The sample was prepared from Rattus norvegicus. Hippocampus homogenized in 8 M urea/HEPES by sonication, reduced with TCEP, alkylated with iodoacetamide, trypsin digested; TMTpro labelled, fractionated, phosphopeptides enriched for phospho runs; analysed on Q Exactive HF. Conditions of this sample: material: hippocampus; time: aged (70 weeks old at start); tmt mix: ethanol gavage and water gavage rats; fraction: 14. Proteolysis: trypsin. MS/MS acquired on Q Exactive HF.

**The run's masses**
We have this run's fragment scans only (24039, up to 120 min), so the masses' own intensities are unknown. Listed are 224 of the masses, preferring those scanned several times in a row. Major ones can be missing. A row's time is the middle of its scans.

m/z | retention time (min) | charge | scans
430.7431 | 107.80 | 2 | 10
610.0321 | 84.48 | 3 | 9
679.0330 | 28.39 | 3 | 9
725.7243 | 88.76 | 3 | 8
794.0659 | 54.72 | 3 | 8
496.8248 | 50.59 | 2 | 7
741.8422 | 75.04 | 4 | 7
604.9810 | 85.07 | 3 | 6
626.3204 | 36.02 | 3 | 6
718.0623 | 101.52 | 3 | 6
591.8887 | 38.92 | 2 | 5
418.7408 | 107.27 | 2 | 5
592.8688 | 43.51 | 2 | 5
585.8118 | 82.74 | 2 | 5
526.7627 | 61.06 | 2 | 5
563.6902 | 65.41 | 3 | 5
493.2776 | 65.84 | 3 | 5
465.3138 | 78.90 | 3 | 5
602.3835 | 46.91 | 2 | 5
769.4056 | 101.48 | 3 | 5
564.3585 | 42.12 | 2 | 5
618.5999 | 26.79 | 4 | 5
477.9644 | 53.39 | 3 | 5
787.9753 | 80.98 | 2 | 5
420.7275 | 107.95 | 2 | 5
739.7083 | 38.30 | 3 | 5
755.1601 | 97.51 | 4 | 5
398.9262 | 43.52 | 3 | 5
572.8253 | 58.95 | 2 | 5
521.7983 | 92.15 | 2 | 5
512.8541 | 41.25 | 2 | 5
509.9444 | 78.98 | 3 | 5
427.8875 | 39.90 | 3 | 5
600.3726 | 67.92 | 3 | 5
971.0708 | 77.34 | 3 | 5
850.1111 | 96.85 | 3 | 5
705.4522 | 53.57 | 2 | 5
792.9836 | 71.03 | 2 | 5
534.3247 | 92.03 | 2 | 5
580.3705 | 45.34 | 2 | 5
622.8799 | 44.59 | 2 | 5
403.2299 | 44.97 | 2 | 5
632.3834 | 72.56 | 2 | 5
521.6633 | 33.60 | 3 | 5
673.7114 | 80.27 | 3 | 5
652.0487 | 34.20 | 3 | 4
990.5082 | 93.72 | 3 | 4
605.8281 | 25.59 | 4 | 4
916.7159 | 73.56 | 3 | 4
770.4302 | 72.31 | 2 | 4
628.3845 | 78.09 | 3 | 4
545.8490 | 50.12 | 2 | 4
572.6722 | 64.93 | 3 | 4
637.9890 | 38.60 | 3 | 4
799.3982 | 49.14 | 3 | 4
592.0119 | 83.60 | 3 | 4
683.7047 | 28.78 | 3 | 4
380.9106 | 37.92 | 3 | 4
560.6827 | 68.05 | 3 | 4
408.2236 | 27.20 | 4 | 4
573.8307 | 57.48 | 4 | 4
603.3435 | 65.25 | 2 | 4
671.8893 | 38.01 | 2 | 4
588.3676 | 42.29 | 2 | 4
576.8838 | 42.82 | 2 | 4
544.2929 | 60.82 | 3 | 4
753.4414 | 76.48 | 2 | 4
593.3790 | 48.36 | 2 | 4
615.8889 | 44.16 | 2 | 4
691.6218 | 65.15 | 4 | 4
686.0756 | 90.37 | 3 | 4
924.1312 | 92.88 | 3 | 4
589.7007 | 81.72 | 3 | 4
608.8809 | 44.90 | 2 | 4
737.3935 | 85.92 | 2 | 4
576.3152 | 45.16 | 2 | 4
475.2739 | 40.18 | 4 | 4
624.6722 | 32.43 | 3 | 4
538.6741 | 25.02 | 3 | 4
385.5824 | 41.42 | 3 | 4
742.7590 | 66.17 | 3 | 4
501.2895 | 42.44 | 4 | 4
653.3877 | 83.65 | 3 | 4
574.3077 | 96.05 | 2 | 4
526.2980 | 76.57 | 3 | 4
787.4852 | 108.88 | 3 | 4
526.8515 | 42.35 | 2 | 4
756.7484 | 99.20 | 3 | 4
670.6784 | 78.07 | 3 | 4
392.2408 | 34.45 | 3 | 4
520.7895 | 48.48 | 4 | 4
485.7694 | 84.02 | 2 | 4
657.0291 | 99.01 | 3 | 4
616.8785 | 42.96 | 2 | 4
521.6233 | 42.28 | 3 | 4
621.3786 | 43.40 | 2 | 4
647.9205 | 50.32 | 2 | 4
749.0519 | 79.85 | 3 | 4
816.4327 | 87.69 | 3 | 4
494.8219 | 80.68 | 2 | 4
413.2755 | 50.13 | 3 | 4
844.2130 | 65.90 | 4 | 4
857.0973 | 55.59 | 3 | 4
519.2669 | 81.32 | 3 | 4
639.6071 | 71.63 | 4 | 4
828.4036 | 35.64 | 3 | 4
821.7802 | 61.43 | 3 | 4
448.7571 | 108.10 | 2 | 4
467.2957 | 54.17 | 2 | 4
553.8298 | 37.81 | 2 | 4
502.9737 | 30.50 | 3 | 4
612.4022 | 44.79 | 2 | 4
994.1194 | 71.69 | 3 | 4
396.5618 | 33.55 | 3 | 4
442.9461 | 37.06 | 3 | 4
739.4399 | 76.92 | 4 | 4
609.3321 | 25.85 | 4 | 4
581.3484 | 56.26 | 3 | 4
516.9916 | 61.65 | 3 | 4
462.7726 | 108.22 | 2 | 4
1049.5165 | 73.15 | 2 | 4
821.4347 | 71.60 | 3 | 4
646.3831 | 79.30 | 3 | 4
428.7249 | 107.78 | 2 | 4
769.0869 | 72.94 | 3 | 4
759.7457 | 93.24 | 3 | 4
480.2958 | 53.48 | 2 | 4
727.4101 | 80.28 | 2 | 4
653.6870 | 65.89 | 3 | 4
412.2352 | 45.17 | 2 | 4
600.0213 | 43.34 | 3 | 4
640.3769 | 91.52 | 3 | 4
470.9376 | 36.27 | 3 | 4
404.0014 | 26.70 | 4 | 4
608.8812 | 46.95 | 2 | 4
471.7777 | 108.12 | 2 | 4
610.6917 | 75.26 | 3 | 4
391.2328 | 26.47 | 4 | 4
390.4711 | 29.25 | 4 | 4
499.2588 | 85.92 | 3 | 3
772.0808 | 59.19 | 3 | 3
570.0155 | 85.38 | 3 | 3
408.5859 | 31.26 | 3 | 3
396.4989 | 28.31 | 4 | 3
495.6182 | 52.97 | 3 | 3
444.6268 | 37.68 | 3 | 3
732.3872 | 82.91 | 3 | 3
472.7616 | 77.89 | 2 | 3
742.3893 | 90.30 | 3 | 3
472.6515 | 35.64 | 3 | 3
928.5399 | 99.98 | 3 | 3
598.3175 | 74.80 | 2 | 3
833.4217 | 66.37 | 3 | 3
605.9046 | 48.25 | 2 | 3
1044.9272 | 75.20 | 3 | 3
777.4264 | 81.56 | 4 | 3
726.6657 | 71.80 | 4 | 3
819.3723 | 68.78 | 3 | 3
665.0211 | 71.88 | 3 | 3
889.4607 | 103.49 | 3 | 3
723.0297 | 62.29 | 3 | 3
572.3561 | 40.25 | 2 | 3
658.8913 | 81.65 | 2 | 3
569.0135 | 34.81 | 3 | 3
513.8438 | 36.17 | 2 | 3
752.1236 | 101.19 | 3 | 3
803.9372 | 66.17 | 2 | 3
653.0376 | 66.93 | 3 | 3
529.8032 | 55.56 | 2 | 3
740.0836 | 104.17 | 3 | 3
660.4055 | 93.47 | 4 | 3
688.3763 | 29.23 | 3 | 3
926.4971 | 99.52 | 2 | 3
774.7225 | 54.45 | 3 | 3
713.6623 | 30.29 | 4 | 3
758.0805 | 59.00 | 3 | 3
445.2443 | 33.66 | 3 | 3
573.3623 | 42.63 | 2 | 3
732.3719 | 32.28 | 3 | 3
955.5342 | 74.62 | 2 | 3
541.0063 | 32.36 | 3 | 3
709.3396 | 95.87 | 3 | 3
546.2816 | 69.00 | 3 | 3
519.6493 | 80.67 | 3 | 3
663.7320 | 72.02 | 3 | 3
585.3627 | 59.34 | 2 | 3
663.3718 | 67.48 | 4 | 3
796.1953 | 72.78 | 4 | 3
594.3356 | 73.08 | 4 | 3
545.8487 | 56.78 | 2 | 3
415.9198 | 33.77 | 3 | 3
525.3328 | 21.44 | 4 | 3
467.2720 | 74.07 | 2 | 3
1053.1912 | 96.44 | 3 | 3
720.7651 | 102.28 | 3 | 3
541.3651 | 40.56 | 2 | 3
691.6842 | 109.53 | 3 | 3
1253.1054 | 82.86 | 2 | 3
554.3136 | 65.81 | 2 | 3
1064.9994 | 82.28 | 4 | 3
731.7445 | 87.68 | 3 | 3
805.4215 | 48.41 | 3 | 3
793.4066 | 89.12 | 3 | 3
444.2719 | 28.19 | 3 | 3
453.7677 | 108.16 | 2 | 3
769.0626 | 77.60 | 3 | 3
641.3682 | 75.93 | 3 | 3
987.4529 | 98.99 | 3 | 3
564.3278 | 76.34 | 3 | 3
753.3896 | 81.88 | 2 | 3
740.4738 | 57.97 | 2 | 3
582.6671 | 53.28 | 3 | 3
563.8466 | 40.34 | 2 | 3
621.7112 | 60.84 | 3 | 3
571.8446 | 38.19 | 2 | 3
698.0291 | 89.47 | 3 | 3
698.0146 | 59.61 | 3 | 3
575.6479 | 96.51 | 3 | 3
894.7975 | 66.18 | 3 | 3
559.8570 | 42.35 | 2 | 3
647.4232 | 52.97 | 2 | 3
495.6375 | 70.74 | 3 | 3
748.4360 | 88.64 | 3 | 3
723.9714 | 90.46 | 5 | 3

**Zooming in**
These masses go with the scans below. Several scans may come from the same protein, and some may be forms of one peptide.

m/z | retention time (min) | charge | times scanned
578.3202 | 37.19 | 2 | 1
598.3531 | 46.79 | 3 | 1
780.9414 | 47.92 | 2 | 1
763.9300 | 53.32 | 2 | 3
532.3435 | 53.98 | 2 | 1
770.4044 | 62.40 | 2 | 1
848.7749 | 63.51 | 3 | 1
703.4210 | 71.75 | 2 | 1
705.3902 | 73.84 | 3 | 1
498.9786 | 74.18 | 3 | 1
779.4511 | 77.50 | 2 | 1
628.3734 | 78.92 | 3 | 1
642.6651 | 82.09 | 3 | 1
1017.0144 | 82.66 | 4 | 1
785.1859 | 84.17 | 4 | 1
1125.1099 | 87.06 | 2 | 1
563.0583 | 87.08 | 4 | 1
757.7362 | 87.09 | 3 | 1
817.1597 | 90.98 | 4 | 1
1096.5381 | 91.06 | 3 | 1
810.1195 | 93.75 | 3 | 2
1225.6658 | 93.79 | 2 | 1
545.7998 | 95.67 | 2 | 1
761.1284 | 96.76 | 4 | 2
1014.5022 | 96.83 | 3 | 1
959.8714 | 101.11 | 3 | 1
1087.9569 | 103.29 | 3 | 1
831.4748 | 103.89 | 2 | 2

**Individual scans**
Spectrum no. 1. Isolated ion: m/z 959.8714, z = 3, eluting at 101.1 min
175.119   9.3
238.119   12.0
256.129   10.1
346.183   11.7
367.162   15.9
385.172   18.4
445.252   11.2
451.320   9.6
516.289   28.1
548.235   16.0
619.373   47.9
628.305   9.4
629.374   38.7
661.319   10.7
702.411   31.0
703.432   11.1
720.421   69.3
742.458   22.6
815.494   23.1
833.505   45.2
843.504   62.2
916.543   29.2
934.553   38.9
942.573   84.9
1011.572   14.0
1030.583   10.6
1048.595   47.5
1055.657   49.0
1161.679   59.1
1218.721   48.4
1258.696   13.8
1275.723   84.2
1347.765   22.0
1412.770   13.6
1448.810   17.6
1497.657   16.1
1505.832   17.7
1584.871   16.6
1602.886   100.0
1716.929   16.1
Assignments: 175.12 -> y1 +R, 346.18 -> y3 +NG, 445.25 -> y4 +V, 516.29 -> y5 +A, 629.37 -> y6 +I, 742.46 -> y7 +I, 843.50 -> y8 +T, 942.57 -> y9 +V, 1055.66 -> y10 +I, 1218.72 -> y11 +Y, 1347.77 -> y12 +E, 1448.81 -> y13 +T, 1505.83 -> y14 +G, 1602.89 -> y15 +P, 1716.93 -> y16 +N, 619.37 -> b3 +[+304.2071]-NSI, 720.42 -> b4 +T, 833.51 -> b5 +L, 934.55 -> b6 +T, 1048.60 -> b7 +N, 1161.68 -> b8 +L, 1275.72 -> b9 +N, 1584.87 -> y15-H2O, 702.41 -> b4-H2O, 815.49 -> b5-H2O, 916.54 -> b6-H2O, 1030.58 -> b7-H2O, 1258.70 -> b9-NH3, 1412.77 -> b11-NH3, 238.12 -> int. PGT-H2O, 256.13 -> int. PGT, 385.17 -> int. PGTE, 548.24 -> int. PGTEY, 661.32 -> int. PGTEYI
First choice: [+304.2071]-NSITLTNLNPGTEYIVTIIAVNGR
Confidence in the match: 99%
From: Fibronectin (Fn1, P04937)

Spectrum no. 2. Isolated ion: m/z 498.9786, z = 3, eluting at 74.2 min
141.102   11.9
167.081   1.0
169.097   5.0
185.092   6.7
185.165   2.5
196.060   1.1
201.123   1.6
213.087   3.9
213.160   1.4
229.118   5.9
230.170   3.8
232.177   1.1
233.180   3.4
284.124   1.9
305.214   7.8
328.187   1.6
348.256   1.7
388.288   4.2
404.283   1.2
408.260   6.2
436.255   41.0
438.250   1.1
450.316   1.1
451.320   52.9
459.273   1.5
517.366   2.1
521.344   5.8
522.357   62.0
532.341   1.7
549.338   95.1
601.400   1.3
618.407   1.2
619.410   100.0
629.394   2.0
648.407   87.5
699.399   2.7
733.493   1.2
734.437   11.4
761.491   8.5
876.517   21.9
Assignments: 451.32 -> y1 +K[+304.2071], 522.36 -> y2 +A, 619.41 -> y3 +P, 734.44 -> y4 +D, 436.26 -> b1 +[+304.2071]-M, 549.34 -> b2 +L, 648.41 -> b3 +V, 761.49 -> b4 +I, 876.52 -> b5 +D, 601.40 -> y3-H2O, 408.26 -> a1, 521.34 -> a2, 733.49 -> a4, 141.10 -> int. PA-CO, 169.10 -> int. PA, 185.09 -> int. DP-CO, 185.17 -> int. LV-CO, 201.12 -> int. ID-CO, 213.09 -> int. DP, 213.16 -> int. LV, 229.12 -> int. ID, 284.12 -> int. DPA, 328.19 -> int. VID, 305.21 -> whole tag
First choice: [+304.2071]-MLVIDPAK[+304.2071]
Confidence in the match: 99%
From: Mitogen-activated protein kinase 10 (Mapk10, P49187)

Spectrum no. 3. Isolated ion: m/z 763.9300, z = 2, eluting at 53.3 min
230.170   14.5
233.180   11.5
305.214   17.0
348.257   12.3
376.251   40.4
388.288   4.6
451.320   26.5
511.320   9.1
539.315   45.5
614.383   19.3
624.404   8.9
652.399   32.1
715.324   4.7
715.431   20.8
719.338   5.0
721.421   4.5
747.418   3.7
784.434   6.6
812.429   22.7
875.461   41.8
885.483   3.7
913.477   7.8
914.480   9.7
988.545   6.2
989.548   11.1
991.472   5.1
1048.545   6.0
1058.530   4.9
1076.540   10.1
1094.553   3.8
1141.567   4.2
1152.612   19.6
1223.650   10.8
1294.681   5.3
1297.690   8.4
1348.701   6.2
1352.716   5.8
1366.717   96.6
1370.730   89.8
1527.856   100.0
Assignments: 451.32 -> y1 +K[+304.2071], 614.38 -> y2 +Y, 715.43 -> y3 +T, 875.46 -> y4 +C[+57.0215], 988.55 -> y5 +I, 376.25 -> b1 +[+304.2071]-A, 539.32 -> b2 +Y, 652.40 -> b3 +I, 812.43 -> b4 +C[+57.0215], 913.48 -> b5 +T, 1076.54 -> b6 +Y, 1058.53 -> b6-H2O, 348.26 -> a1, 511.32 -> a2, 624.40 -> a3, 784.43 -> a4, 885.48 -> a5, 1048.55 -> a6, 305.21 -> whole tag
First choice: [+304.2071]-AYIC[+57.0215]TYK[+304.2071]
Confidence in the match: 99%
From: Cell death-inducing p53-target protein 1 (Cdip1, Q5U2U6)

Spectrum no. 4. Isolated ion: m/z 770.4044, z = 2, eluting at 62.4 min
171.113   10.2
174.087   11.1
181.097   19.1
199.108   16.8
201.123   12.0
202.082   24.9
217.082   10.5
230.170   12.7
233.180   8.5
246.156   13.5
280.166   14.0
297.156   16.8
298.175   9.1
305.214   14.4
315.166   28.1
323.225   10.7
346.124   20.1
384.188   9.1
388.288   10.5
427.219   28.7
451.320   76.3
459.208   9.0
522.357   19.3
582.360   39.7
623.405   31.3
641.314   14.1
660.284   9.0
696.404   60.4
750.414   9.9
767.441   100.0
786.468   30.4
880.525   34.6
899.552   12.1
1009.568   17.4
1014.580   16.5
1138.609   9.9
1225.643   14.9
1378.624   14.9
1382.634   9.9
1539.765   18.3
Assignments: 451.32 -> y1 +K[+304.2071], 582.36 -> y2 +M, 696.40 -> y3 +N, 767.44 -> y4 +A, 880.53 -> y5 +I, 1009.57 -> y6 +E, 1138.61 -> y7 +E, 1225.64 -> y8 +S, 202.08 -> b2 +NS, 315.17 -> b3 +L, 660.28 -> b6 +SEE, 750.41 -> y4-NH3, 297.16 -> b3-H2O, 384.19 -> b4-H2O, 174.09 -> a2, 201.12 -> int. SL, 217.08 -> int. SE, 346.12 -> int. SEE, 459.21 -> int. LSEE, 305.21 -> whole tag
First choice: NSLSEEIANMK[+304.2071]
Confidence in the match: 99%
From: Liprin-alpha-3 (Ppfia3, Q91Z79)

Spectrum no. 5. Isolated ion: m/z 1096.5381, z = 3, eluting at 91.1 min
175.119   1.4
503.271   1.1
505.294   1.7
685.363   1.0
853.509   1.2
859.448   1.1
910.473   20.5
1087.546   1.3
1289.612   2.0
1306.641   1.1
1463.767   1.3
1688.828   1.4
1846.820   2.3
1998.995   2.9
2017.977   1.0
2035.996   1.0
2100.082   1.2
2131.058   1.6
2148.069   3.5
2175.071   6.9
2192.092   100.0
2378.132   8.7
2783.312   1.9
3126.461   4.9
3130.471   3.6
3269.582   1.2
Assignments: 175.12 -> y1 +R, 685.36 -> y7, 910.47 -> y9 +PQ, 1289.61 -> y12 +YTD, 2783.31 -> y25, 505.29 -> b2 +[+304.2071]-AE, 859.45 -> b5 +PQE, 1463.77 -> b10, 1999.00 -> b15, 2378.13 -> b18 +YTD
First choice: [+304.2071]-AEPQELLQLDGYTVDYTDPQPGLEGGR, carrying a sodium ion in place of a proton (+21.982 Da) at an undetermined site
Confidence in the match: 40%
From: Calcium-dependent secretion activator 1 (Cadps, Q62717), if the peptide is right

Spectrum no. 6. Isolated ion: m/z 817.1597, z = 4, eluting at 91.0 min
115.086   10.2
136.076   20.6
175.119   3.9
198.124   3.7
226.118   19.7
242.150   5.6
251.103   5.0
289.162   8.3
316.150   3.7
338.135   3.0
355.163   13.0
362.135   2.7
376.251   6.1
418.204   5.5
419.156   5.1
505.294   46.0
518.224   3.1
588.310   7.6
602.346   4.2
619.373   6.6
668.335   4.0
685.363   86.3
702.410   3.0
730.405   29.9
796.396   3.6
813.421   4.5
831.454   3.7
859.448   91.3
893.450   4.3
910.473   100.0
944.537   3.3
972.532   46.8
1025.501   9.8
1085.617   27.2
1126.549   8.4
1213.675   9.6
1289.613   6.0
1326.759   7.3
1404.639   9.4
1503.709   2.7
Assignments: 175.12 -> y1 +R, 289.16 -> y3 +GG, 418.20 -> y4 +E, 588.31 -> y6 +GL, 685.36 -> y7 +P, 813.42 -> y8 +Q, 910.47 -> y9 +P, 1025.50 -> y10 +D, 1126.55 -> y11 +T, 1289.61 -> y12 +Y, 1404.64 -> y13 +D, 1503.71 -> y14 +V, 376.25 -> b1 +[+304.2071]-A, 505.29 -> b2 +E, 602.35 -> b3 +P, 730.41 -> b4 +Q, 859.45 -> b5 +E, 972.53 -> b6 +L, 1085.62 -> b7 +L, 1213.68 -> b8 +Q, 1326.76 -> b9 +L, 668.34 -> y7-NH3, 796.40 -> y8-NH3, 893.45 -> y9-NH3, 702.41 -> a4, 831.45 -> a5, 944.54 -> a6, 198.12 -> int. PQ-CO, 226.12 -> int. PQ, 242.15 -> int. LQ, 316.15 -> int. TVD, 355.16 -> int. EPQ, 136.08 -> immonium Y
First choice: [+304.2071]-AEPQELLQLDGYTVDYTDPQPGLEGGR
Confidence in the match: 99%
From: Calcium-dependent secretion activator 1 (Cadps, Q62717)

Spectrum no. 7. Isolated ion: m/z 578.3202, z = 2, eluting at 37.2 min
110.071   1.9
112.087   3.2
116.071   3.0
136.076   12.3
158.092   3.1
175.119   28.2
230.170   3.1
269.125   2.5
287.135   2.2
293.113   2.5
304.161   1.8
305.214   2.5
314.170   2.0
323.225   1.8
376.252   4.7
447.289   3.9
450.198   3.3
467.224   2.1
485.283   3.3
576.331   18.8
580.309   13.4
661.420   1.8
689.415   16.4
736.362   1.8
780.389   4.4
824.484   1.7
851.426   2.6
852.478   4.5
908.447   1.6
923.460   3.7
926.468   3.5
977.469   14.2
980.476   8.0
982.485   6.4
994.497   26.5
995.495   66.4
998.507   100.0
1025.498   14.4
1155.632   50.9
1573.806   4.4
Assignments: 175.12 -> y1 +R, 304.16 -> y2 +E, 467.22 -> y3 +Y, 580.31 -> y4 +L, 780.39 -> y6 +AE, 376.25 -> b1 +[+304.2071]-A, 447.29 -> b2 +A, 576.33 -> b3 +E, 689.42 -> b4 +L, 852.48 -> b5 +Y, 158.09 -> y1-NH3, 287.14 -> y2-NH3, 450.20 -> y3-NH3, 661.42 -> a4, 824.48 -> a5, 1155.63 -> precursor, 314.17 -> int. AEL, 112.09 -> immonium R-NH3, 136.08 -> immonium Y, 305.21 -> whole tag
First choice: [+304.2071]-AAELYER
Confidence in the match: 99%
From: cGMP-dependent 3',5'-cyclic phosphodiesterase (Pde2a, Q01062)

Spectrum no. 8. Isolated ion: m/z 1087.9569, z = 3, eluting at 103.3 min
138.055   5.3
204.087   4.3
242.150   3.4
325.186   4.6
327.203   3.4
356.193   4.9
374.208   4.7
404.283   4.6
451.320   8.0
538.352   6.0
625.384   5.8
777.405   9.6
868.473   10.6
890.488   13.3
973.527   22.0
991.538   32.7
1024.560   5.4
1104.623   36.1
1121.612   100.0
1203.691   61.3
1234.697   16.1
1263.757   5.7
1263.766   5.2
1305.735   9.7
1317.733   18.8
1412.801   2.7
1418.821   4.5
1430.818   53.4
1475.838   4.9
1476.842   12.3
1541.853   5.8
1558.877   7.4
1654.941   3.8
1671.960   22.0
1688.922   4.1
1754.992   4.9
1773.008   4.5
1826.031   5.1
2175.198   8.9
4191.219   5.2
Assignments: 451.32 -> y1 +K[+304.2071], 538.35 -> y2 +S, 625.38 -> y3 +S, 868.47 -> y5 +EN, 1024.56 -> y7 +GV, 1121.61 -> y8 +P, 1234.70 -> y9 +L, 1305.74 -> y10 +A, 1418.82 -> y11 +L, 404.28 -> b1 +[+304.2071]-V, 777.41 -> b5, 890.49 -> b6 +L, 991.54 -> b7 +T, 1104.62 -> b8 +L, 1203.69 -> b9 +V, 1317.73 -> b10 +N, 1430.82 -> b11 +L, 1558.88 -> b12 +Q, 1671.96 -> b13 +L, 1773.01 -> b14 +T, 973.53 -> b7-H2O, 1412.80 -> b11-H2O, 1541.85 -> b12-NH3, 1654.94 -> b13-NH3, 1754.99 -> b14-H2O, 1826.03 -> b15-H2O, 242.15 -> int. LQ, 327.20 -> int. LVN, 356.19 -> int. NLQ
First choice: [+304.2071]-VGSNDLTLVNLQLTALALPGVENSSK[+304.2071]
Confidence in the match: 99%
From: Endonuclease/exonuclease/phosphatase family domain-containing protein 1 (Eepd1, Q5XI74)

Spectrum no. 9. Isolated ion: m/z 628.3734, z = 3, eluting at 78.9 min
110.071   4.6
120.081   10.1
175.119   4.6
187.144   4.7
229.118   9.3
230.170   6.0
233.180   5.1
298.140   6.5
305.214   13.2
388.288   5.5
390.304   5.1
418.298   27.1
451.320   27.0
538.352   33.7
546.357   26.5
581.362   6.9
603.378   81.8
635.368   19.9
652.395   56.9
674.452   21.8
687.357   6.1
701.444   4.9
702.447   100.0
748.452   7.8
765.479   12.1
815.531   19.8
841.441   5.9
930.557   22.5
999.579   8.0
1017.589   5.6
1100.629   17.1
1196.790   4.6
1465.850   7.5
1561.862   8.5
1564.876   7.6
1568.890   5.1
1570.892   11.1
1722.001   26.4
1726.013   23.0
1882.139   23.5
Assignments: 451.32 -> y1 +K[+304.2071], 538.35 -> y2 +S, 652.40 -> y3 +N, 765.48 -> y4 +L, 418.30 -> b1 +[+304.2071]-L, 546.36 -> b2 +Q, 603.38 -> b3 +G, 702.45 -> b4 +V, 815.53 -> b5 +L, 930.56 -> b6 +D, 1017.59 -> b7 +S, 635.37 -> y3-NH3, 748.45 -> y4-NH3, 999.58 -> b7-H2O, 1100.63 -> b8-H2O, 390.30 -> a1, 674.45 -> a4, 229.12 -> int. LD, 305.21 -> whole tag
First choice: [+304.2071]-LQGVLDSTLNSK[+304.2071]
Confidence in the match: 99%
From: Calcium-dependent secretion activator 1 (Cadps, Q62717)

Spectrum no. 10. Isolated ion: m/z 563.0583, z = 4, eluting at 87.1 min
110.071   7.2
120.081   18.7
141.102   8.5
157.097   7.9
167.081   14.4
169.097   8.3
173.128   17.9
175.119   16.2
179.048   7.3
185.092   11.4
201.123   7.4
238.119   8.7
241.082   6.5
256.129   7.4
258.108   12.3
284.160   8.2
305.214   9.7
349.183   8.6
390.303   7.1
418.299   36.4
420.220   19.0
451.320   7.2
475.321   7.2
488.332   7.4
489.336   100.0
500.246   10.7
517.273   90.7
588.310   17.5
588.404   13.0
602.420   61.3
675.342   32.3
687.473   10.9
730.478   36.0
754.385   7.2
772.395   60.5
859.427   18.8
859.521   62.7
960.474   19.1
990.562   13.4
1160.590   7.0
Assignments: 175.12 -> y1 +R, 349.18 -> y3 +SS, 420.22 -> y4 +A, 517.27 -> y5 +P, 588.31 -> y6 +A, 675.34 -> y7 +S, 772.40 -> y8 +P, 859.43 -> y9 +S, 960.47 -> y10 +T, 1160.59 -> y12 +SL, 418.30 -> b1 +[+304.2071]-L, 489.34 -> b2 +A, 602.42 -> b3 +I, 730.48 -> b4 +Q, 859.52 -> b5 +E, 990.56 -> b6 +M, 500.25 -> y5-NH3, 754.39 -> y8-H2O, 390.30 -> a1, 141.10 -> int. AP-CO, 157.10 -> int. SP-CO, 167.08 -> int. SP-H2O, 169.10 -> int. AP, 173.13 -> int. SL-CO, 185.09 -> int. SP, 201.12 -> int. SL, 238.12 -> int. PSA-H2O, 256.13 -> int. PSA, 258.11 -> int. QE, 305.21 -> whole tag
First choice: [+304.2071]-LAIQEMVSLTSPSAPASSR
Confidence in the match: 99%
From: Liprin-alpha-3 (Ppfia3, Q91Z79)

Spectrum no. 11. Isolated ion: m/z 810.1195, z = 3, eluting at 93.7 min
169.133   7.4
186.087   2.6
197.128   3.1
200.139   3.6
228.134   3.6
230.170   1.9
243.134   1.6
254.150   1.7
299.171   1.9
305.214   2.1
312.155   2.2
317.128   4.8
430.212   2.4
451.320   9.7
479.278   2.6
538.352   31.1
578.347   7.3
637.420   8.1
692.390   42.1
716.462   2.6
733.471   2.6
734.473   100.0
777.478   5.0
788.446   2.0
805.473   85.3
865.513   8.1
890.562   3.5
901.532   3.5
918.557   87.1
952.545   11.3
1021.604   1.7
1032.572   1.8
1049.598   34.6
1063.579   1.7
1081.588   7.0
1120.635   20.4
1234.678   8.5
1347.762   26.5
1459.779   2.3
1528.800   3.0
Assignments: 451.32 -> y1 +K[+304.2071], 538.35 -> y2 +S, 637.42 -> y3 +V, 734.47 -> y4 +P, 865.51 -> y5 +M, 952.55 -> y6 +S, 1081.59 -> y7 +E, 479.28 -> b2 +[+304.2071]-SS, 578.35 -> b3 +V, 692.39 -> b4 +N, 805.47 -> b5 +L, 918.56 -> b6 +L, 1049.60 -> b7 +M, 1120.64 -> b8 +A, 1234.68 -> b9 +N, 1347.76 -> b10 +L, 716.46 -> y4-H2O, 1063.58 -> y7-H2O, 788.45 -> b5-NH3, 901.53 -> b6-NH3, 1032.57 -> b7-NH3, 1459.78 -> b11-NH3, 777.48 -> a5, 890.56 -> a6, 1021.60 -> a7, 169.13 -> int. PV-CO, 186.09 -> int. AN, 197.13 -> int. PV, 200.14 -> int. NL-CO, 228.13 -> int. NL, 243.13 -> int. LE, 299.17 -> int. ANL, 317.13 -> int. MAN, 430.21 -> int. LMAN, 305.21 -> whole tag
First choice: [+304.2071]-SSVNLLMANLESMPVSK[+304.2071]
Confidence in the match: 99%
From: Calcium-dependent secretion activator 1 (Cadps, Q62717)

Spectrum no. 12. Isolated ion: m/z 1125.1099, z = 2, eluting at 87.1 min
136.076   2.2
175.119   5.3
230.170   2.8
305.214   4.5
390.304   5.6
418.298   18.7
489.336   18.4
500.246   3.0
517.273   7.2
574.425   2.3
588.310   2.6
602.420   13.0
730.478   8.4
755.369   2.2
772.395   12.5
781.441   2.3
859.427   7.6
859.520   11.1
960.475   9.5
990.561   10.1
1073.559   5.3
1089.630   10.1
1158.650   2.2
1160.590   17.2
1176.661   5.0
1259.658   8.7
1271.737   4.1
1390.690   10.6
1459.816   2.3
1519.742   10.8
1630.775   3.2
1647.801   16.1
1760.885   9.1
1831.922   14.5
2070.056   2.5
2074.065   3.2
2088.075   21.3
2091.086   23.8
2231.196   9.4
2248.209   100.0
Same neutral mass as scan 10, in a different charge state and at about the same time. The peaks in common include that scan's b6, y1, y5, y6, y8, y9, y10 and y12.
Assignments: 175.12 -> y1 +R, 517.27 -> y5, 588.31 -> y6 +A, 772.40 -> y8 +PS, 859.43 -> y9 +S, 960.48 -> y10 +T, 1073.56 -> y11 +L, 1160.59 -> y12 +S, 1259.66 -> y13 +V, 1390.69 -> y14 +M, 1519.74 -> y15 +E, 1647.80 -> y16 +Q, 1760.89 -> y17 +I, 1831.92 -> y18 +A, 418.30 -> b1 +[+304.2071]-L, 489.34 -> b2 +A, 602.42 -> b3 +I, 730.48 -> b4 +Q, 859.52 -> b5 +E, 990.56 -> b6 +M, 1089.63 -> b7 +V, 1176.66 -> b8 +S, 500.25 -> y5-NH3, 755.37 -> y8-NH3, 1630.78 -> y16-NH3, 1158.65 -> b8-H2O, 1271.74 -> b9-H2O, 1459.82 -> b11-H2O, 390.30 -> a1, 574.43 -> a3, 305.21 -> whole tag
First choice: [+304.2071]-LAIQEMVSLTSPSAPASSR
Confidence in the match: 99%
From: Liprin-alpha-3 (Ppfia3, Q91Z79)

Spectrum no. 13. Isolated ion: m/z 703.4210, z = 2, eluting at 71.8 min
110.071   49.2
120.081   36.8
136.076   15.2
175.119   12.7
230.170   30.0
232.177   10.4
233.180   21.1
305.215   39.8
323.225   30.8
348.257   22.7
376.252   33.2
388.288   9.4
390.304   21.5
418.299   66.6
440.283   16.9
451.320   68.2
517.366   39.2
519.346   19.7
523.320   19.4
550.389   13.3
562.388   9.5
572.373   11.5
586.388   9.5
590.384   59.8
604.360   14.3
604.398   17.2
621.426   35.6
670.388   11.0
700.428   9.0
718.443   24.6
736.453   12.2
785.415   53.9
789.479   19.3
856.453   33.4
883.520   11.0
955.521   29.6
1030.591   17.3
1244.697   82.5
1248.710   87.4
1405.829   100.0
Assignments: 451.32 -> y1 +K[+304.2071], 550.39 -> y2 +V, 621.43 -> y3 +A, 736.45 -> y4 +N[+0.9840], 883.52 -> y5 +F, 1030.59 -> y6 +F, 376.25 -> b1 +[+304.2071]-A, 523.32 -> b2 +F, 670.39 -> b3 +F, 785.42 -> b4 +N[+0.9840], 856.45 -> b5 +A, 955.52 -> b6 +V, 604.40 -> y3-NH3, 718.44 -> y4-H2O, 348.26 -> a1, 1405.83 -> precursor, 120.08 -> immonium F, 305.22 -> whole tag
First choice: [+304.2071]-AFFN[+0.9840]AVK[+304.2071]
Confidence in the match: 99%
From: Calcium-dependent secretion activator 1 (Cadps, Q62717)

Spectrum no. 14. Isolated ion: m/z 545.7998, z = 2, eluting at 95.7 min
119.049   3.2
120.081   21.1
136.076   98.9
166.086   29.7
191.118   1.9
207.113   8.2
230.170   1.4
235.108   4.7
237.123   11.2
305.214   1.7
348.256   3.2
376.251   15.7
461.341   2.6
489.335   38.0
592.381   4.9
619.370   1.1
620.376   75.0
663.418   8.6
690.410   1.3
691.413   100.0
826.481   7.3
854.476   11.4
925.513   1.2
Assignments: 166.09 -> y1 +F, 237.12 -> y2 +A, 376.25 -> b1 +[+304.2071]-A, 489.34 -> b2 +L, 620.38 -> b3 +M, 691.41 -> b4 +A, 854.48 -> b5 +Y, 925.51 -> b6 +A, 348.26 -> a1, 461.34 -> a2, 592.38 -> a3, 663.42 -> a4, 826.48 -> a5, 207.11 -> int. AY-CO, 235.11 -> int. AY, 120.08 -> immonium F, 136.08 -> immonium Y, 305.21 -> whole tag
First choice: [+304.2071]-ALMAYAF
Confidence in the match: 99%
From: Alpha-1-inhibitor 3 (A1i3, P14046) (or a close relative)

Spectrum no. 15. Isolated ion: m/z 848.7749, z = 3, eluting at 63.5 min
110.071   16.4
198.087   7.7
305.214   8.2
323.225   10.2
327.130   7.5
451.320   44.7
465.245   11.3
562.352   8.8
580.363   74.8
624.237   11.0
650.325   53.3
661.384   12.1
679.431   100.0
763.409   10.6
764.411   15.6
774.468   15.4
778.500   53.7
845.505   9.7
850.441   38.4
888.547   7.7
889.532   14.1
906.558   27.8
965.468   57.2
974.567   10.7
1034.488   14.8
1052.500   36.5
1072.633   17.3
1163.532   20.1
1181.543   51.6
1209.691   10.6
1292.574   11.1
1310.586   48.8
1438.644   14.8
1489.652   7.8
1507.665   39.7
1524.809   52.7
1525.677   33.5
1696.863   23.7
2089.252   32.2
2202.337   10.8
Assignments: 451.32 -> y1 +K[+304.2071], 580.36 -> y2 +E, 679.43 -> y3 +V, 778.50 -> y4 +V, 906.56 -> y5 +Q, 465.25 -> b1 +[+304.2071]-C[+57.0215], 650.33 -> b3 +GQ, 763.41 -> b4 +L, 850.44 -> b5 +S, 965.47 -> b6 +D, 1052.50 -> b7 +S, 1181.54 -> b8 +E, 1310.59 -> b9 +E, 1438.64 -> b10 +Q, 1525.68 -> b11 +S, 562.35 -> y2-H2O, 888.55 -> y5-H2O, 889.53 -> y5-NH3, 1034.49 -> b7-H2O, 1163.53 -> b8-H2O, 1292.57 -> b9-H2O, 1507.67 -> b11-H2O, 305.21 -> whole tag
First choice: [+304.2071]-C[+57.0215]GQLSDSEEQSLQVVEK[+304.2071]
Confidence in the match: 99%
From: cGMP-dependent 3',5'-cyclic phosphodiesterase (Pde2a, Q01062)

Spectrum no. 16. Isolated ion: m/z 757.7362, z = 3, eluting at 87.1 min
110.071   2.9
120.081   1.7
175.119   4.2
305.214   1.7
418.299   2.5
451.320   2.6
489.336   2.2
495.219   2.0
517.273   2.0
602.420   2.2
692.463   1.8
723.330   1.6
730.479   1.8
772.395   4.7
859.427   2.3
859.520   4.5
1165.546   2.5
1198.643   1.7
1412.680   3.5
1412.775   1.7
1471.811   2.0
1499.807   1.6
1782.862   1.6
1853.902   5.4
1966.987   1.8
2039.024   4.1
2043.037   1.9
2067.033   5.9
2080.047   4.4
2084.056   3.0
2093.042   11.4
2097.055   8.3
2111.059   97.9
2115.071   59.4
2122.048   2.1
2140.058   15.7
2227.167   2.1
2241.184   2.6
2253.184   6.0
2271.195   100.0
Assignments: none made
First choice: no reliable match

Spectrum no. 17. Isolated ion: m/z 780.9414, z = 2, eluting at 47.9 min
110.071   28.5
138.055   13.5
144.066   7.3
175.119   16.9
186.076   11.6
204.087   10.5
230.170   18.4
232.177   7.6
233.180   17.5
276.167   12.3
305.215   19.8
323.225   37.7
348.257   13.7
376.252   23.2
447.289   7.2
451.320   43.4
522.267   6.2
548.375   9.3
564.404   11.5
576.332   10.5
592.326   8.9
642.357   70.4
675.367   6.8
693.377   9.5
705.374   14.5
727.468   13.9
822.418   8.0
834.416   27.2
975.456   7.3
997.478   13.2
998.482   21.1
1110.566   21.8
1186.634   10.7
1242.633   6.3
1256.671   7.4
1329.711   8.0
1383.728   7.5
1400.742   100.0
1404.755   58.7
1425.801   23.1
Assignments: 451.32 -> y1 +K[+304.2071], 564.40 -> y2 +I, 727.47 -> y3 +Y, 376.25 -> b1 +[+304.2071]-A, 447.29 -> b2 +A, 576.33 -> b3 +Q[+0.9840], 705.37 -> b4 +E, 834.42 -> b5 +E, 997.48 -> b6 +Y, 1110.57 -> b7 +I, 348.26 -> a1, 305.22 -> whole tag
First choice: [+304.2071]-AAQ[+0.9840]EEYIK[+304.2071]
Confidence in the match: 99%
From: Fructose-bisphosphate aldolase A (Aldoa, P05065)

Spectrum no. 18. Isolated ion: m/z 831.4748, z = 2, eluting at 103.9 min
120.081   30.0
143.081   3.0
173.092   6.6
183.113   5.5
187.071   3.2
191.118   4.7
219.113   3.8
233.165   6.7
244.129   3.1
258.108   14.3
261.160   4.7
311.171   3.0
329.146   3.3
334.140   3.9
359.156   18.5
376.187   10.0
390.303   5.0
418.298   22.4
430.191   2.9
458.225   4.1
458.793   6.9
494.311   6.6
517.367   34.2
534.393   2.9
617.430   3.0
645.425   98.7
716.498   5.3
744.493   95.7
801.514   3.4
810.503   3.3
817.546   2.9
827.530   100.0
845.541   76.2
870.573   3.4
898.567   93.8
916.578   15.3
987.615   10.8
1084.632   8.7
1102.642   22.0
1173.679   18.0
Assignments: none made
First choice: no reliable match

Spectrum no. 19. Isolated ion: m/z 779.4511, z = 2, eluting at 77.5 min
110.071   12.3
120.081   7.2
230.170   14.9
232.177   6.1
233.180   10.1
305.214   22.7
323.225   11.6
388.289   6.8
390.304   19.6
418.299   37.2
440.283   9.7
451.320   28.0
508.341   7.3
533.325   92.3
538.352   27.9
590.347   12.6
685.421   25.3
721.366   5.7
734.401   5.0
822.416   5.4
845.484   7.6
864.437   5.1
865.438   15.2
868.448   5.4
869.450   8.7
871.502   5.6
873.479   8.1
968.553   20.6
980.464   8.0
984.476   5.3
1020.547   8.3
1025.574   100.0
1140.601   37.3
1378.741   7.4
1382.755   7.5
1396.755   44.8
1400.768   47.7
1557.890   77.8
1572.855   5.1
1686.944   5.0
Assignments: 451.32 -> y1 +K[+304.2071], 538.35 -> y2 +S, 685.42 -> y3 +F, 871.50 -> y4 +W, 968.55 -> y5 +P, 1025.57 -> y6 +G, 1140.60 -> y7 +N[+0.9840], 418.30 -> b1 +[+304.2071]-I, 533.33 -> b2 +N[+0.9840], 590.35 -> b3 +G, 873.48 -> b5 +PW, 1020.55 -> b6 +F, 390.30 -> a1, 845.48 -> a5, 1557.89 -> precursor, 120.08 -> immonium F, 305.21 -> whole tag
First choice: [+304.2071]-IN[+0.9840]GPWFSK[+304.2071]
Confidence in the match: 99%
From: cGMP-dependent 3',5'-cyclic phosphodiesterase (Pde2a, Q01062)

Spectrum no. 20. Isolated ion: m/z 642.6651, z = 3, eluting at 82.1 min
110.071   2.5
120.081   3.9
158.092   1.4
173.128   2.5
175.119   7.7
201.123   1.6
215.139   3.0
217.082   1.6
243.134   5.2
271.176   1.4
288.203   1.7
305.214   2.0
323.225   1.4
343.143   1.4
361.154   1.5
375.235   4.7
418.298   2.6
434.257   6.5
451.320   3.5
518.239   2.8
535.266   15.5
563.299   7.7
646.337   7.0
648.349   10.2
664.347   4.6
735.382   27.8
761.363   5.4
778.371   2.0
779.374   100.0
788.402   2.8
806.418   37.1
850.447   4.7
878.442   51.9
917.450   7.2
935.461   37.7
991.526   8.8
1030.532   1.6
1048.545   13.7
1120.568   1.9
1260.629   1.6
Assignments: 175.12 -> y1 +R, 288.20 -> y2 +L, 375.24 -> y3 +S, 535.27 -> y4 +C[+57.0215], 648.35 -> y5 +L, 735.38 -> y6 +S, 806.42 -> y7 +A, 935.46 -> y8 +E, 1048.55 -> y9 +L, 434.26 -> b1 +[+304.2071]-E, 563.30 -> b2 +E, 664.35 -> b3 +T, 779.37 -> b4 +D, 878.44 -> b5 +V, 991.53 -> b6 +L, 1120.57 -> b7 +E, 158.09 -> y1-NH3, 271.18 -> y2-NH3, 518.24 -> y4-NH3, 788.40 -> y7-H2O, 917.45 -> y8-H2O, 1030.53 -> y9-H2O, 646.34 -> b3-H2O, 761.36 -> b4-H2O, 1260.63 -> b9-H2O, 850.45 -> a5, 173.13 -> int. SL-CO, 201.12 -> int. SL, 215.14 -> int. LE-CO, 217.08 -> int. TD, 243.13 -> int. LE, 343.14 -> int. SLC[+57.0215]-H2O, 361.15 -> int. SLC[+57.0215], 305.21 -> whole tag
First choice: [+304.2071]-EETDVLEASLC[+57.0215]SLR
Confidence in the match: 99%
From: Rab GTPase-binding effector protein 2 (Rabep2, Q62835)

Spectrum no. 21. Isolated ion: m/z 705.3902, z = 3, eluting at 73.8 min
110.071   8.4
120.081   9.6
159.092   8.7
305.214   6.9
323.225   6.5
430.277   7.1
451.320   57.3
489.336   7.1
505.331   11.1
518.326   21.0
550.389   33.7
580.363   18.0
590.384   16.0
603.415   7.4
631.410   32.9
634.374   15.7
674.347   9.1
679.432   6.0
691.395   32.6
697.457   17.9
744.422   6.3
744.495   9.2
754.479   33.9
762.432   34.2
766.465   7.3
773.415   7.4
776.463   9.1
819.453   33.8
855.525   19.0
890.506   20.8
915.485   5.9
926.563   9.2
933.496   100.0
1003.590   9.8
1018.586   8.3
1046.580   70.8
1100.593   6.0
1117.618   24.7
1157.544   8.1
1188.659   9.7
Assignments: 451.32 -> y1 +K[+304.2071], 580.36 -> y2 +E, 679.43 -> y3 +V, 766.47 -> y4 +S, 489.34 -> b2 +[+304.2071]-LA, 590.38 -> b3 +T, 776.46 -> b4 +W, 890.51 -> b5 +N, 1003.59 -> b6 +L, 159.09 -> immonium W, 305.21 -> whole tag
First choice: [+304.2071]-LATWNLQGC[+57.0215]SVEK[+304.2071]
Confidence in the match: 99%
From: Endonuclease/exonuclease/phosphatase family domain-containing protein 1 (Eepd1, Q5XI74)

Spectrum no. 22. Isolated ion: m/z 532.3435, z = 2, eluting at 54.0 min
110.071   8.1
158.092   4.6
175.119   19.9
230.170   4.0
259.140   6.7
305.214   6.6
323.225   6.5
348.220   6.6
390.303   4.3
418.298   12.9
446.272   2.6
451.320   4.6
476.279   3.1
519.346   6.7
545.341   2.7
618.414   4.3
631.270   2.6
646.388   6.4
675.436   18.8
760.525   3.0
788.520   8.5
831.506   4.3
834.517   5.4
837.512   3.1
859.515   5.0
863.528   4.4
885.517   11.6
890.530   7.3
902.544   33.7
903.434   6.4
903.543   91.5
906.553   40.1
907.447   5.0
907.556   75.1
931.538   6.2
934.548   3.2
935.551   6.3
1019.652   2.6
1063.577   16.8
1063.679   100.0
Assignments: 175.12 -> y1 +R, 446.27 -> y4 +GLT, 545.34 -> y5 +V, 646.39 -> y6 +T, 418.30 -> b1 +[+304.2071]-L, 519.35 -> b2 +T, 618.41 -> b3 +V, 675.44 -> b4 +G, 788.52 -> b5 +L, 158.09 -> y1-NH3, 259.14 -> y2-NH3, 390.30 -> a1, 760.53 -> a5, 1063.68 -> precursor, 305.21 -> whole tag
First choice: [+304.2071]-LTVGLTR
Confidence in the match: 99%
From: Fibronectin (Fn1, P04937)

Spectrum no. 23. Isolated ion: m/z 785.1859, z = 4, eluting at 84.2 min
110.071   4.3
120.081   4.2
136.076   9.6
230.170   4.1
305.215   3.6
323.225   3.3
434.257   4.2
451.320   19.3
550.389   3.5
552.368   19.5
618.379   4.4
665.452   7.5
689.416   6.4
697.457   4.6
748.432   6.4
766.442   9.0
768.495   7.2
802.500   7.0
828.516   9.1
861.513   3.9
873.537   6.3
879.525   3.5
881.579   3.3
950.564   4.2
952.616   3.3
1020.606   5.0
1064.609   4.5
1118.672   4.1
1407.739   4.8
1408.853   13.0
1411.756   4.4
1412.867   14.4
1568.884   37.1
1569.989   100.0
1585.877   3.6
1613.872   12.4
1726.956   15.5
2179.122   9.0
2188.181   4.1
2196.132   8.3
Assignments: 451.32 -> y1 +K[+304.2071], 552.37 -> y2 +T, 665.45 -> y3 +I, 828.52 -> y4 +Y, 2188.18 -> y18, 766.44 -> b5, 879.53 -> b6 +I, 950.56 -> b7 +A, 1064.61 -> b9 +GG, 1613.87 -> b14, 1726.96 -> b15 +I, 748.43 -> b5-H2O, 861.51 -> b6-H2O, 2179.12 -> b20-H2O, 1585.88 -> a14, 110.07 -> immonium H, 120.08 -> immonium F, 136.08 -> immonium Y, 305.22 -> whole tag
First choice: [+304.2071]-GLGFSIAGGIGNQHIPGDNSIYITK[+304.2071]
Confidence in the match: 90%
From: Disks large homolog 3 (Dlg3, Q62936)

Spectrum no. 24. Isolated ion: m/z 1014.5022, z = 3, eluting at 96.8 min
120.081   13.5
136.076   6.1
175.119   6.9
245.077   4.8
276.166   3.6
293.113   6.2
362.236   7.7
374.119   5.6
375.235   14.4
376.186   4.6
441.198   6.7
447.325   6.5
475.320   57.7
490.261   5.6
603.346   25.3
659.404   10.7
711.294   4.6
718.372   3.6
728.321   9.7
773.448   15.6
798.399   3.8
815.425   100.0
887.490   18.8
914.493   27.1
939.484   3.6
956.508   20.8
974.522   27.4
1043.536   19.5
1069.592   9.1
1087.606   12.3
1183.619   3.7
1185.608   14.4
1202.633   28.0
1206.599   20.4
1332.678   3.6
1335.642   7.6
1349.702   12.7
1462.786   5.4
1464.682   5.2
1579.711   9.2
Assignments: 175.12 -> y1 +R, 276.17 -> y2 +T, 375.24 -> y3 +V, 490.26 -> y4 +D, 603.35 -> y5 +L, 718.37 -> y6 +D, 815.43 -> y7 +P, 914.49 -> y8 +V, 1043.54 -> y9 +E, 1206.60 -> y10 +Y, 1335.64 -> y11 +E, 1464.68 -> y12 +E, 1579.71 -> y13 +D, 362.24 -> b1 +[+304.2071]-G, 475.32 -> b2 +L, 659.40 -> b4 +PS, 773.45 -> b5 +N, 887.49 -> b6 +N, 974.52 -> b7 +S, 1087.61 -> b8 +L, 1202.63 -> b9 +D, 1349.70 -> b10 +F, 1462.79 -> b11 +L, 798.40 -> y7-NH3, 956.51 -> b7-H2O, 1069.59 -> b8-H2O, 1185.61 -> b9-NH3, 1332.68 -> b10-NH3, 447.33 -> a2, 245.08 -> int. DE, 293.11 -> int. EY, 374.12 -> int. DEE, 376.19 -> int. LDF, 441.20 -> int. EVPD, 120.08 -> immonium F, 136.08 -> immonium Y
First choice: [+304.2071]-GLPSNNSLDFLDEEYEVPDLDVTR
Confidence in the match: 99%
From: cGMP-dependent 3',5'-cyclic phosphodiesterase (Pde2a, Q01062)

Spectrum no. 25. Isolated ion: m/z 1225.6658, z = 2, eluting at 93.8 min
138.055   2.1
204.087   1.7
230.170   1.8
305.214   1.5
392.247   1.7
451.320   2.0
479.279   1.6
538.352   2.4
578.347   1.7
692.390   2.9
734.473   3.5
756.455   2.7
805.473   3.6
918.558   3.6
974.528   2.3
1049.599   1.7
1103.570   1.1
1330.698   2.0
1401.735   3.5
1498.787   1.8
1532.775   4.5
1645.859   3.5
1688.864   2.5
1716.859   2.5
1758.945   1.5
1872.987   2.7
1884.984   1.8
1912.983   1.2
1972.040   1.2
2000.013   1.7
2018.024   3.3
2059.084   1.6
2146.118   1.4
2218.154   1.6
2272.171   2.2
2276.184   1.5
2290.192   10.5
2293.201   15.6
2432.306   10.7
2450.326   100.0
Relative to scan 11, this peptide measures about 21.98 Da heavier. The peaks in common include scan 11's b3, b4, b5, b6, b7, y1, y2 and y4. Moved by the same mass: that scan's y7 to 1103.57.
Assignments: 451.32 -> y1 +K[+304.2071], 538.35 -> y2 +S, 734.47 -> y4 +PV, 1103.57 -> y7 +E[+21.9819]SM, 1330.70 -> y9 +NL, 1401.74 -> y10 +A, 1532.78 -> y11 +M, 1645.86 -> y12 +L, 1758.95 -> y13 +L, 1872.99 -> y14 +N, 1972.04 -> y15 +V, 2059.08 -> y16 +S, 392.25 -> b1 +[+304.2071]-S, 479.28 -> b2 +S, 578.35 -> b3 +V, 692.39 -> b4 +N, 805.47 -> b5 +L, 918.56 -> b6 +L, 1049.60 -> b7 +M, 1498.79 -> b11, 1716.86 -> b13 +SM, 1912.98 -> b15 +PV, 2000.01 -> b16 +S, 1688.86 -> a13, 1884.98 -> a15, 2450.33 -> precursor, 305.21 -> whole tag
First choice: [+304.2071]-SSVNLLMANLESMPVSK[+304.2071] with a sodium ion in place of a proton (+21.982 Da) (unlocalised)
Confidence in the match: 90%
From: Calcium-dependent secretion activator 1 (Cadps, Q62717)

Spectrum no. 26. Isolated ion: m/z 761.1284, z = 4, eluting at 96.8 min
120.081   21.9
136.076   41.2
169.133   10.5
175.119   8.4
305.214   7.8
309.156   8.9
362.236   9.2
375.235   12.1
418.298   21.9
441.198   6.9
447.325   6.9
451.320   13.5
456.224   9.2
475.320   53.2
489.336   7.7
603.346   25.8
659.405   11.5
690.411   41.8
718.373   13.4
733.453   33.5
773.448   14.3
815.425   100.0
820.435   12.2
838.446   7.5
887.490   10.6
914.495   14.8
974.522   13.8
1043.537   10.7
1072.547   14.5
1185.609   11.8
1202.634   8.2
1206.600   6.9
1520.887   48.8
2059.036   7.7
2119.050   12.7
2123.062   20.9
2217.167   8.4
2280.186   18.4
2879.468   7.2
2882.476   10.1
Same neutral mass as scan 24, in a different charge state and at about the same time. The peaks in common include scan 24's y1, y3, y5, y6, y7, y8, y9 and y10.
Assignments: 175.12 -> y1 +R, 375.24 -> y3 +VT, 603.35 -> y5 +LD, 718.37 -> y6 +D, 815.43 -> y7 +P, 914.50 -> y8 +V, 1043.54 -> y9 +E, 1206.60 -> y10 +Y, 362.24 -> b1 +[+304.2071]-G, 475.32 -> b2 +L, 659.41 -> b4 +PS, 773.45 -> b5 +N, 887.49 -> b6 +N, 974.52 -> b7 +S, 1202.63 -> b9 +LD, 1185.61 -> b9-NH3, 447.33 -> a2, 441.20 -> int. EVPD, 120.08 -> immonium F, 136.08 -> immonium Y, 305.21 -> whole tag
First choice: [+304.2071]-GLPSNNSLDFLDEEYEVPDLDVTR
Confidence in the match: 99%
From: cGMP-dependent 3',5'-cyclic phosphodiesterase (Pde2a, Q01062)

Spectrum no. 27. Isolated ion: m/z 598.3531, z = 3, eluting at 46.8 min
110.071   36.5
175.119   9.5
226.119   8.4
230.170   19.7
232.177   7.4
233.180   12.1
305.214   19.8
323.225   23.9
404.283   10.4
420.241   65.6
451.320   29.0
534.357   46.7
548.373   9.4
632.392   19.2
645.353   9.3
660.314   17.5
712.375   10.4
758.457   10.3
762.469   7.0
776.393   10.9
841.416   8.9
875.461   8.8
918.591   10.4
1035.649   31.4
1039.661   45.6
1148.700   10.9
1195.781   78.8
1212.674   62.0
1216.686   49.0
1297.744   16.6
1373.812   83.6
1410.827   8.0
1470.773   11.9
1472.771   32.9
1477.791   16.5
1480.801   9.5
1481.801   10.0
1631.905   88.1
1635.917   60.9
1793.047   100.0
Assignments: none made
First choice: not identified

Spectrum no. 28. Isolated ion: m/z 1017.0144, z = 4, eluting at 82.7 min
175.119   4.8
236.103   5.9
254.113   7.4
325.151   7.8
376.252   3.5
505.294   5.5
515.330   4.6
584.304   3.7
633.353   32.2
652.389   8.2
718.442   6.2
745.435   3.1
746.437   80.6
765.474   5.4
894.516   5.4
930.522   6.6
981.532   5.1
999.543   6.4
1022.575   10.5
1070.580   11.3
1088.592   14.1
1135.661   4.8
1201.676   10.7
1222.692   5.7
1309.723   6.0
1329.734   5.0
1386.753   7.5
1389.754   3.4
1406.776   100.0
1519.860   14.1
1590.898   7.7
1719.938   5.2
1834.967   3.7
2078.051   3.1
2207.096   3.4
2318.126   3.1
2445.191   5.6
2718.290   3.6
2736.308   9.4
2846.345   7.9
Assignments: 175.12 -> y1 +R, 515.33 -> y4 +QLV, 652.39 -> y5 +H, 765.47 -> y6 +L, 894.52 -> y7 +E, 1022.58 -> y8 +Q, 1135.66 -> y9 +I, 1222.69 -> y10 +S, 1309.72 -> y11 +S, 1406.78 -> y12 +P, 1519.86 -> y13 +L, 1590.90 -> y14 +A, 1719.94 -> y15 +E, 1834.97 -> y16 +D, 2078.05 -> y18 +DQ, 2207.10 -> y19 +E, 2736.31 -> y24, 376.25 -> b1 +[+304.2071]-A, 505.29 -> b2 +E, 633.35 -> b3 +Q, 746.44 -> b4 +L, 930.52 -> b6 +PS, 1088.59 -> b8 +SA, 1201.68 -> b9 +L, 1329.73 -> b10 +Q, 1386.75 -> b11 +G, 1389.75 -> y12-NH3, 2318.13 -> y20-NH3, 2445.19 -> y21-H2O, 2718.29 -> y24-H2O, 2846.35 -> y25-H2O, 999.54 -> b7-H2O, 1070.58 -> b8-H2O, 718.44 -> a4, 584.30 -> int. PSSALQ
First choice: [+304.2071]-AEQLPSSALQGSEQQEDQDEALPSSIQELHQLVR
Confidence in the match: 99%
From: Rab GTPase-binding effector protein 2 (Rabep2, Q62835)

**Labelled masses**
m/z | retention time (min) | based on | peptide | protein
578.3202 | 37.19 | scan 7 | [+304.2071]-AAELYER | Pde2a
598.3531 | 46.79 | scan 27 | no label | -
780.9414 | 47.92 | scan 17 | [+304.2071]-AAQ[+0.9840]EEYIK[+304.2071] | Aldoa
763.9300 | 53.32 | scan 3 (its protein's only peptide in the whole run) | [+304.2071]-AYIC[+57.0215]TYK[+304.2071] | Cdip1 (rests on one peptide)
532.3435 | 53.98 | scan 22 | [+304.2071]-LTVGLTR | Fn1
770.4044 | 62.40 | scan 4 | NSLSEEIANMK[+304.2071] | Ppfia3
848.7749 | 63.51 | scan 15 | [+304.2071]-C[+57.0215]GQLSDSEEQSLQVVEK[+304.2071] | Pde2a
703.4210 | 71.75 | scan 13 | [+304.2071]-AFFN[+0.9840]AVK[+304.2071] | Cadps
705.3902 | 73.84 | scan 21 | [+304.2071]-LATWNLQGC[+57.0215]SVEK[+304.2071] | Eepd1
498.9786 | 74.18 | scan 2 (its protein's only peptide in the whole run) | [+304.2071]-MLVIDPAK[+304.2071] | Mapk10 (rests on one peptide)
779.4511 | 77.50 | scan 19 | [+304.2071]-IN[+0.9840]GPWFSK[+304.2071] | Pde2a
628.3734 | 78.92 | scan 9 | [+304.2071]-LQGVLDSTLNSK[+304.2071] | Cadps
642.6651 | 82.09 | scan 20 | [+304.2071]-EETDVLEASLC[+57.0215]SLR | Rabep2
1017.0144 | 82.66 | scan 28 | [+304.2071]-AEQLPSSALQGSEQQEDQDEALPSSIQELHQLVR | Rabep2
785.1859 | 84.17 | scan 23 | [+304.2071]-GLGFSIAGGIGNQHIPGDNSIYITK[+304.2071] | Dlg3
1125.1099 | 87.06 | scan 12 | [+304.2071]-LAIQEMVSLTSPSAPASSR | Ppfia3
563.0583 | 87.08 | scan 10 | [+304.2071]-LAIQEMVSLTSPSAPASSR | Ppfia3
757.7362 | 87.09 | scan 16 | no label | -
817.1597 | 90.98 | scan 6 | [+304.2071]-AEPQELLQLDGYTVDYTDPQPGLEGGR | Cadps
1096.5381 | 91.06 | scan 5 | [+304.2071]-AEPQELLQLDGYTVDYTDPQPGLEGGR with a sodium ion in place of a proton (+21.982 Da) (unlocalised) (only a guess) | Cadps, if the peptide is right
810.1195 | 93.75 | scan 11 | [+304.2071]-SSVNLLMANLESMPVSK[+304.2071] | Cadps
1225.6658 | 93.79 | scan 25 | [+304.2071]-SSVNLLMANLESMPVSK[+304.2071], carrying a sodium ion in place of a proton (+21.982 Da) at an undetermined site | Cadps
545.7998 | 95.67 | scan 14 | [+304.2071]-ALMAYAF | A1i3 (or a close relative)
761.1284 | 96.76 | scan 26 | [+304.2071]-GLPSNNSLDFLDEEYEVPDLDVTR | Pde2a
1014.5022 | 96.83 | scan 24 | [+304.2071]-GLPSNNSLDFLDEEYEVPDLDVTR | Pde2a
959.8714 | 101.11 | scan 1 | [+304.2071]-NSITLTNLNPGTEYIVTIIAVNGR | Fn1
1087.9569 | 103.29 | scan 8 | [+304.2071]-VGSNDLTLVNLQLTALALPGVENSSK[+304.2071] | Eepd1
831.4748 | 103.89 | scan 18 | no label | -

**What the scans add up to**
- Scans 1 and 22: 2 peptides of Fibronectin (Fn1, P04937). These scans cover residues 1028-1034 and 1501-1524 of its 2477 residues.
- Scans 4, 10 and 12: 2 peptides of Liprin-alpha-3 (Ppfia3, Q91Z79). These scans cover residues 460-470 and 894-912 of its 1192 residues.
- Scans 6, 9, 11, 13 and 25: 4 peptides of Calcium-dependent secretion activator 1 (Cadps, Q62717). These scans cover residues 343-359, 562-595 and 1238-1249 of its 1289 residues. Scan 5 may belong here too.
- Scans 7, 15, 19, 24 and 26: 4 peptides of cGMP-dependent 3',5'-cyclic phosphodiesterase (Pde2a, Q01062). These scans cover residues 157-173, 512-519, 869-875 and 894-917 of its 928 residues.
- Scans 8 and 21: 2 peptides of Endonuclease/exonuclease/phosphatase family domain-containing protein 1 (Eepd1, Q5XI74). These scans cover residues 263-275 and 393-418 of its 569 residues.
- Scans 20 and 28: 2 peptides of Rab GTPase-binding effector protein 2 (Rabep2, Q62835). These scans cover residues 374-407 and 457-470 of its 554 residues.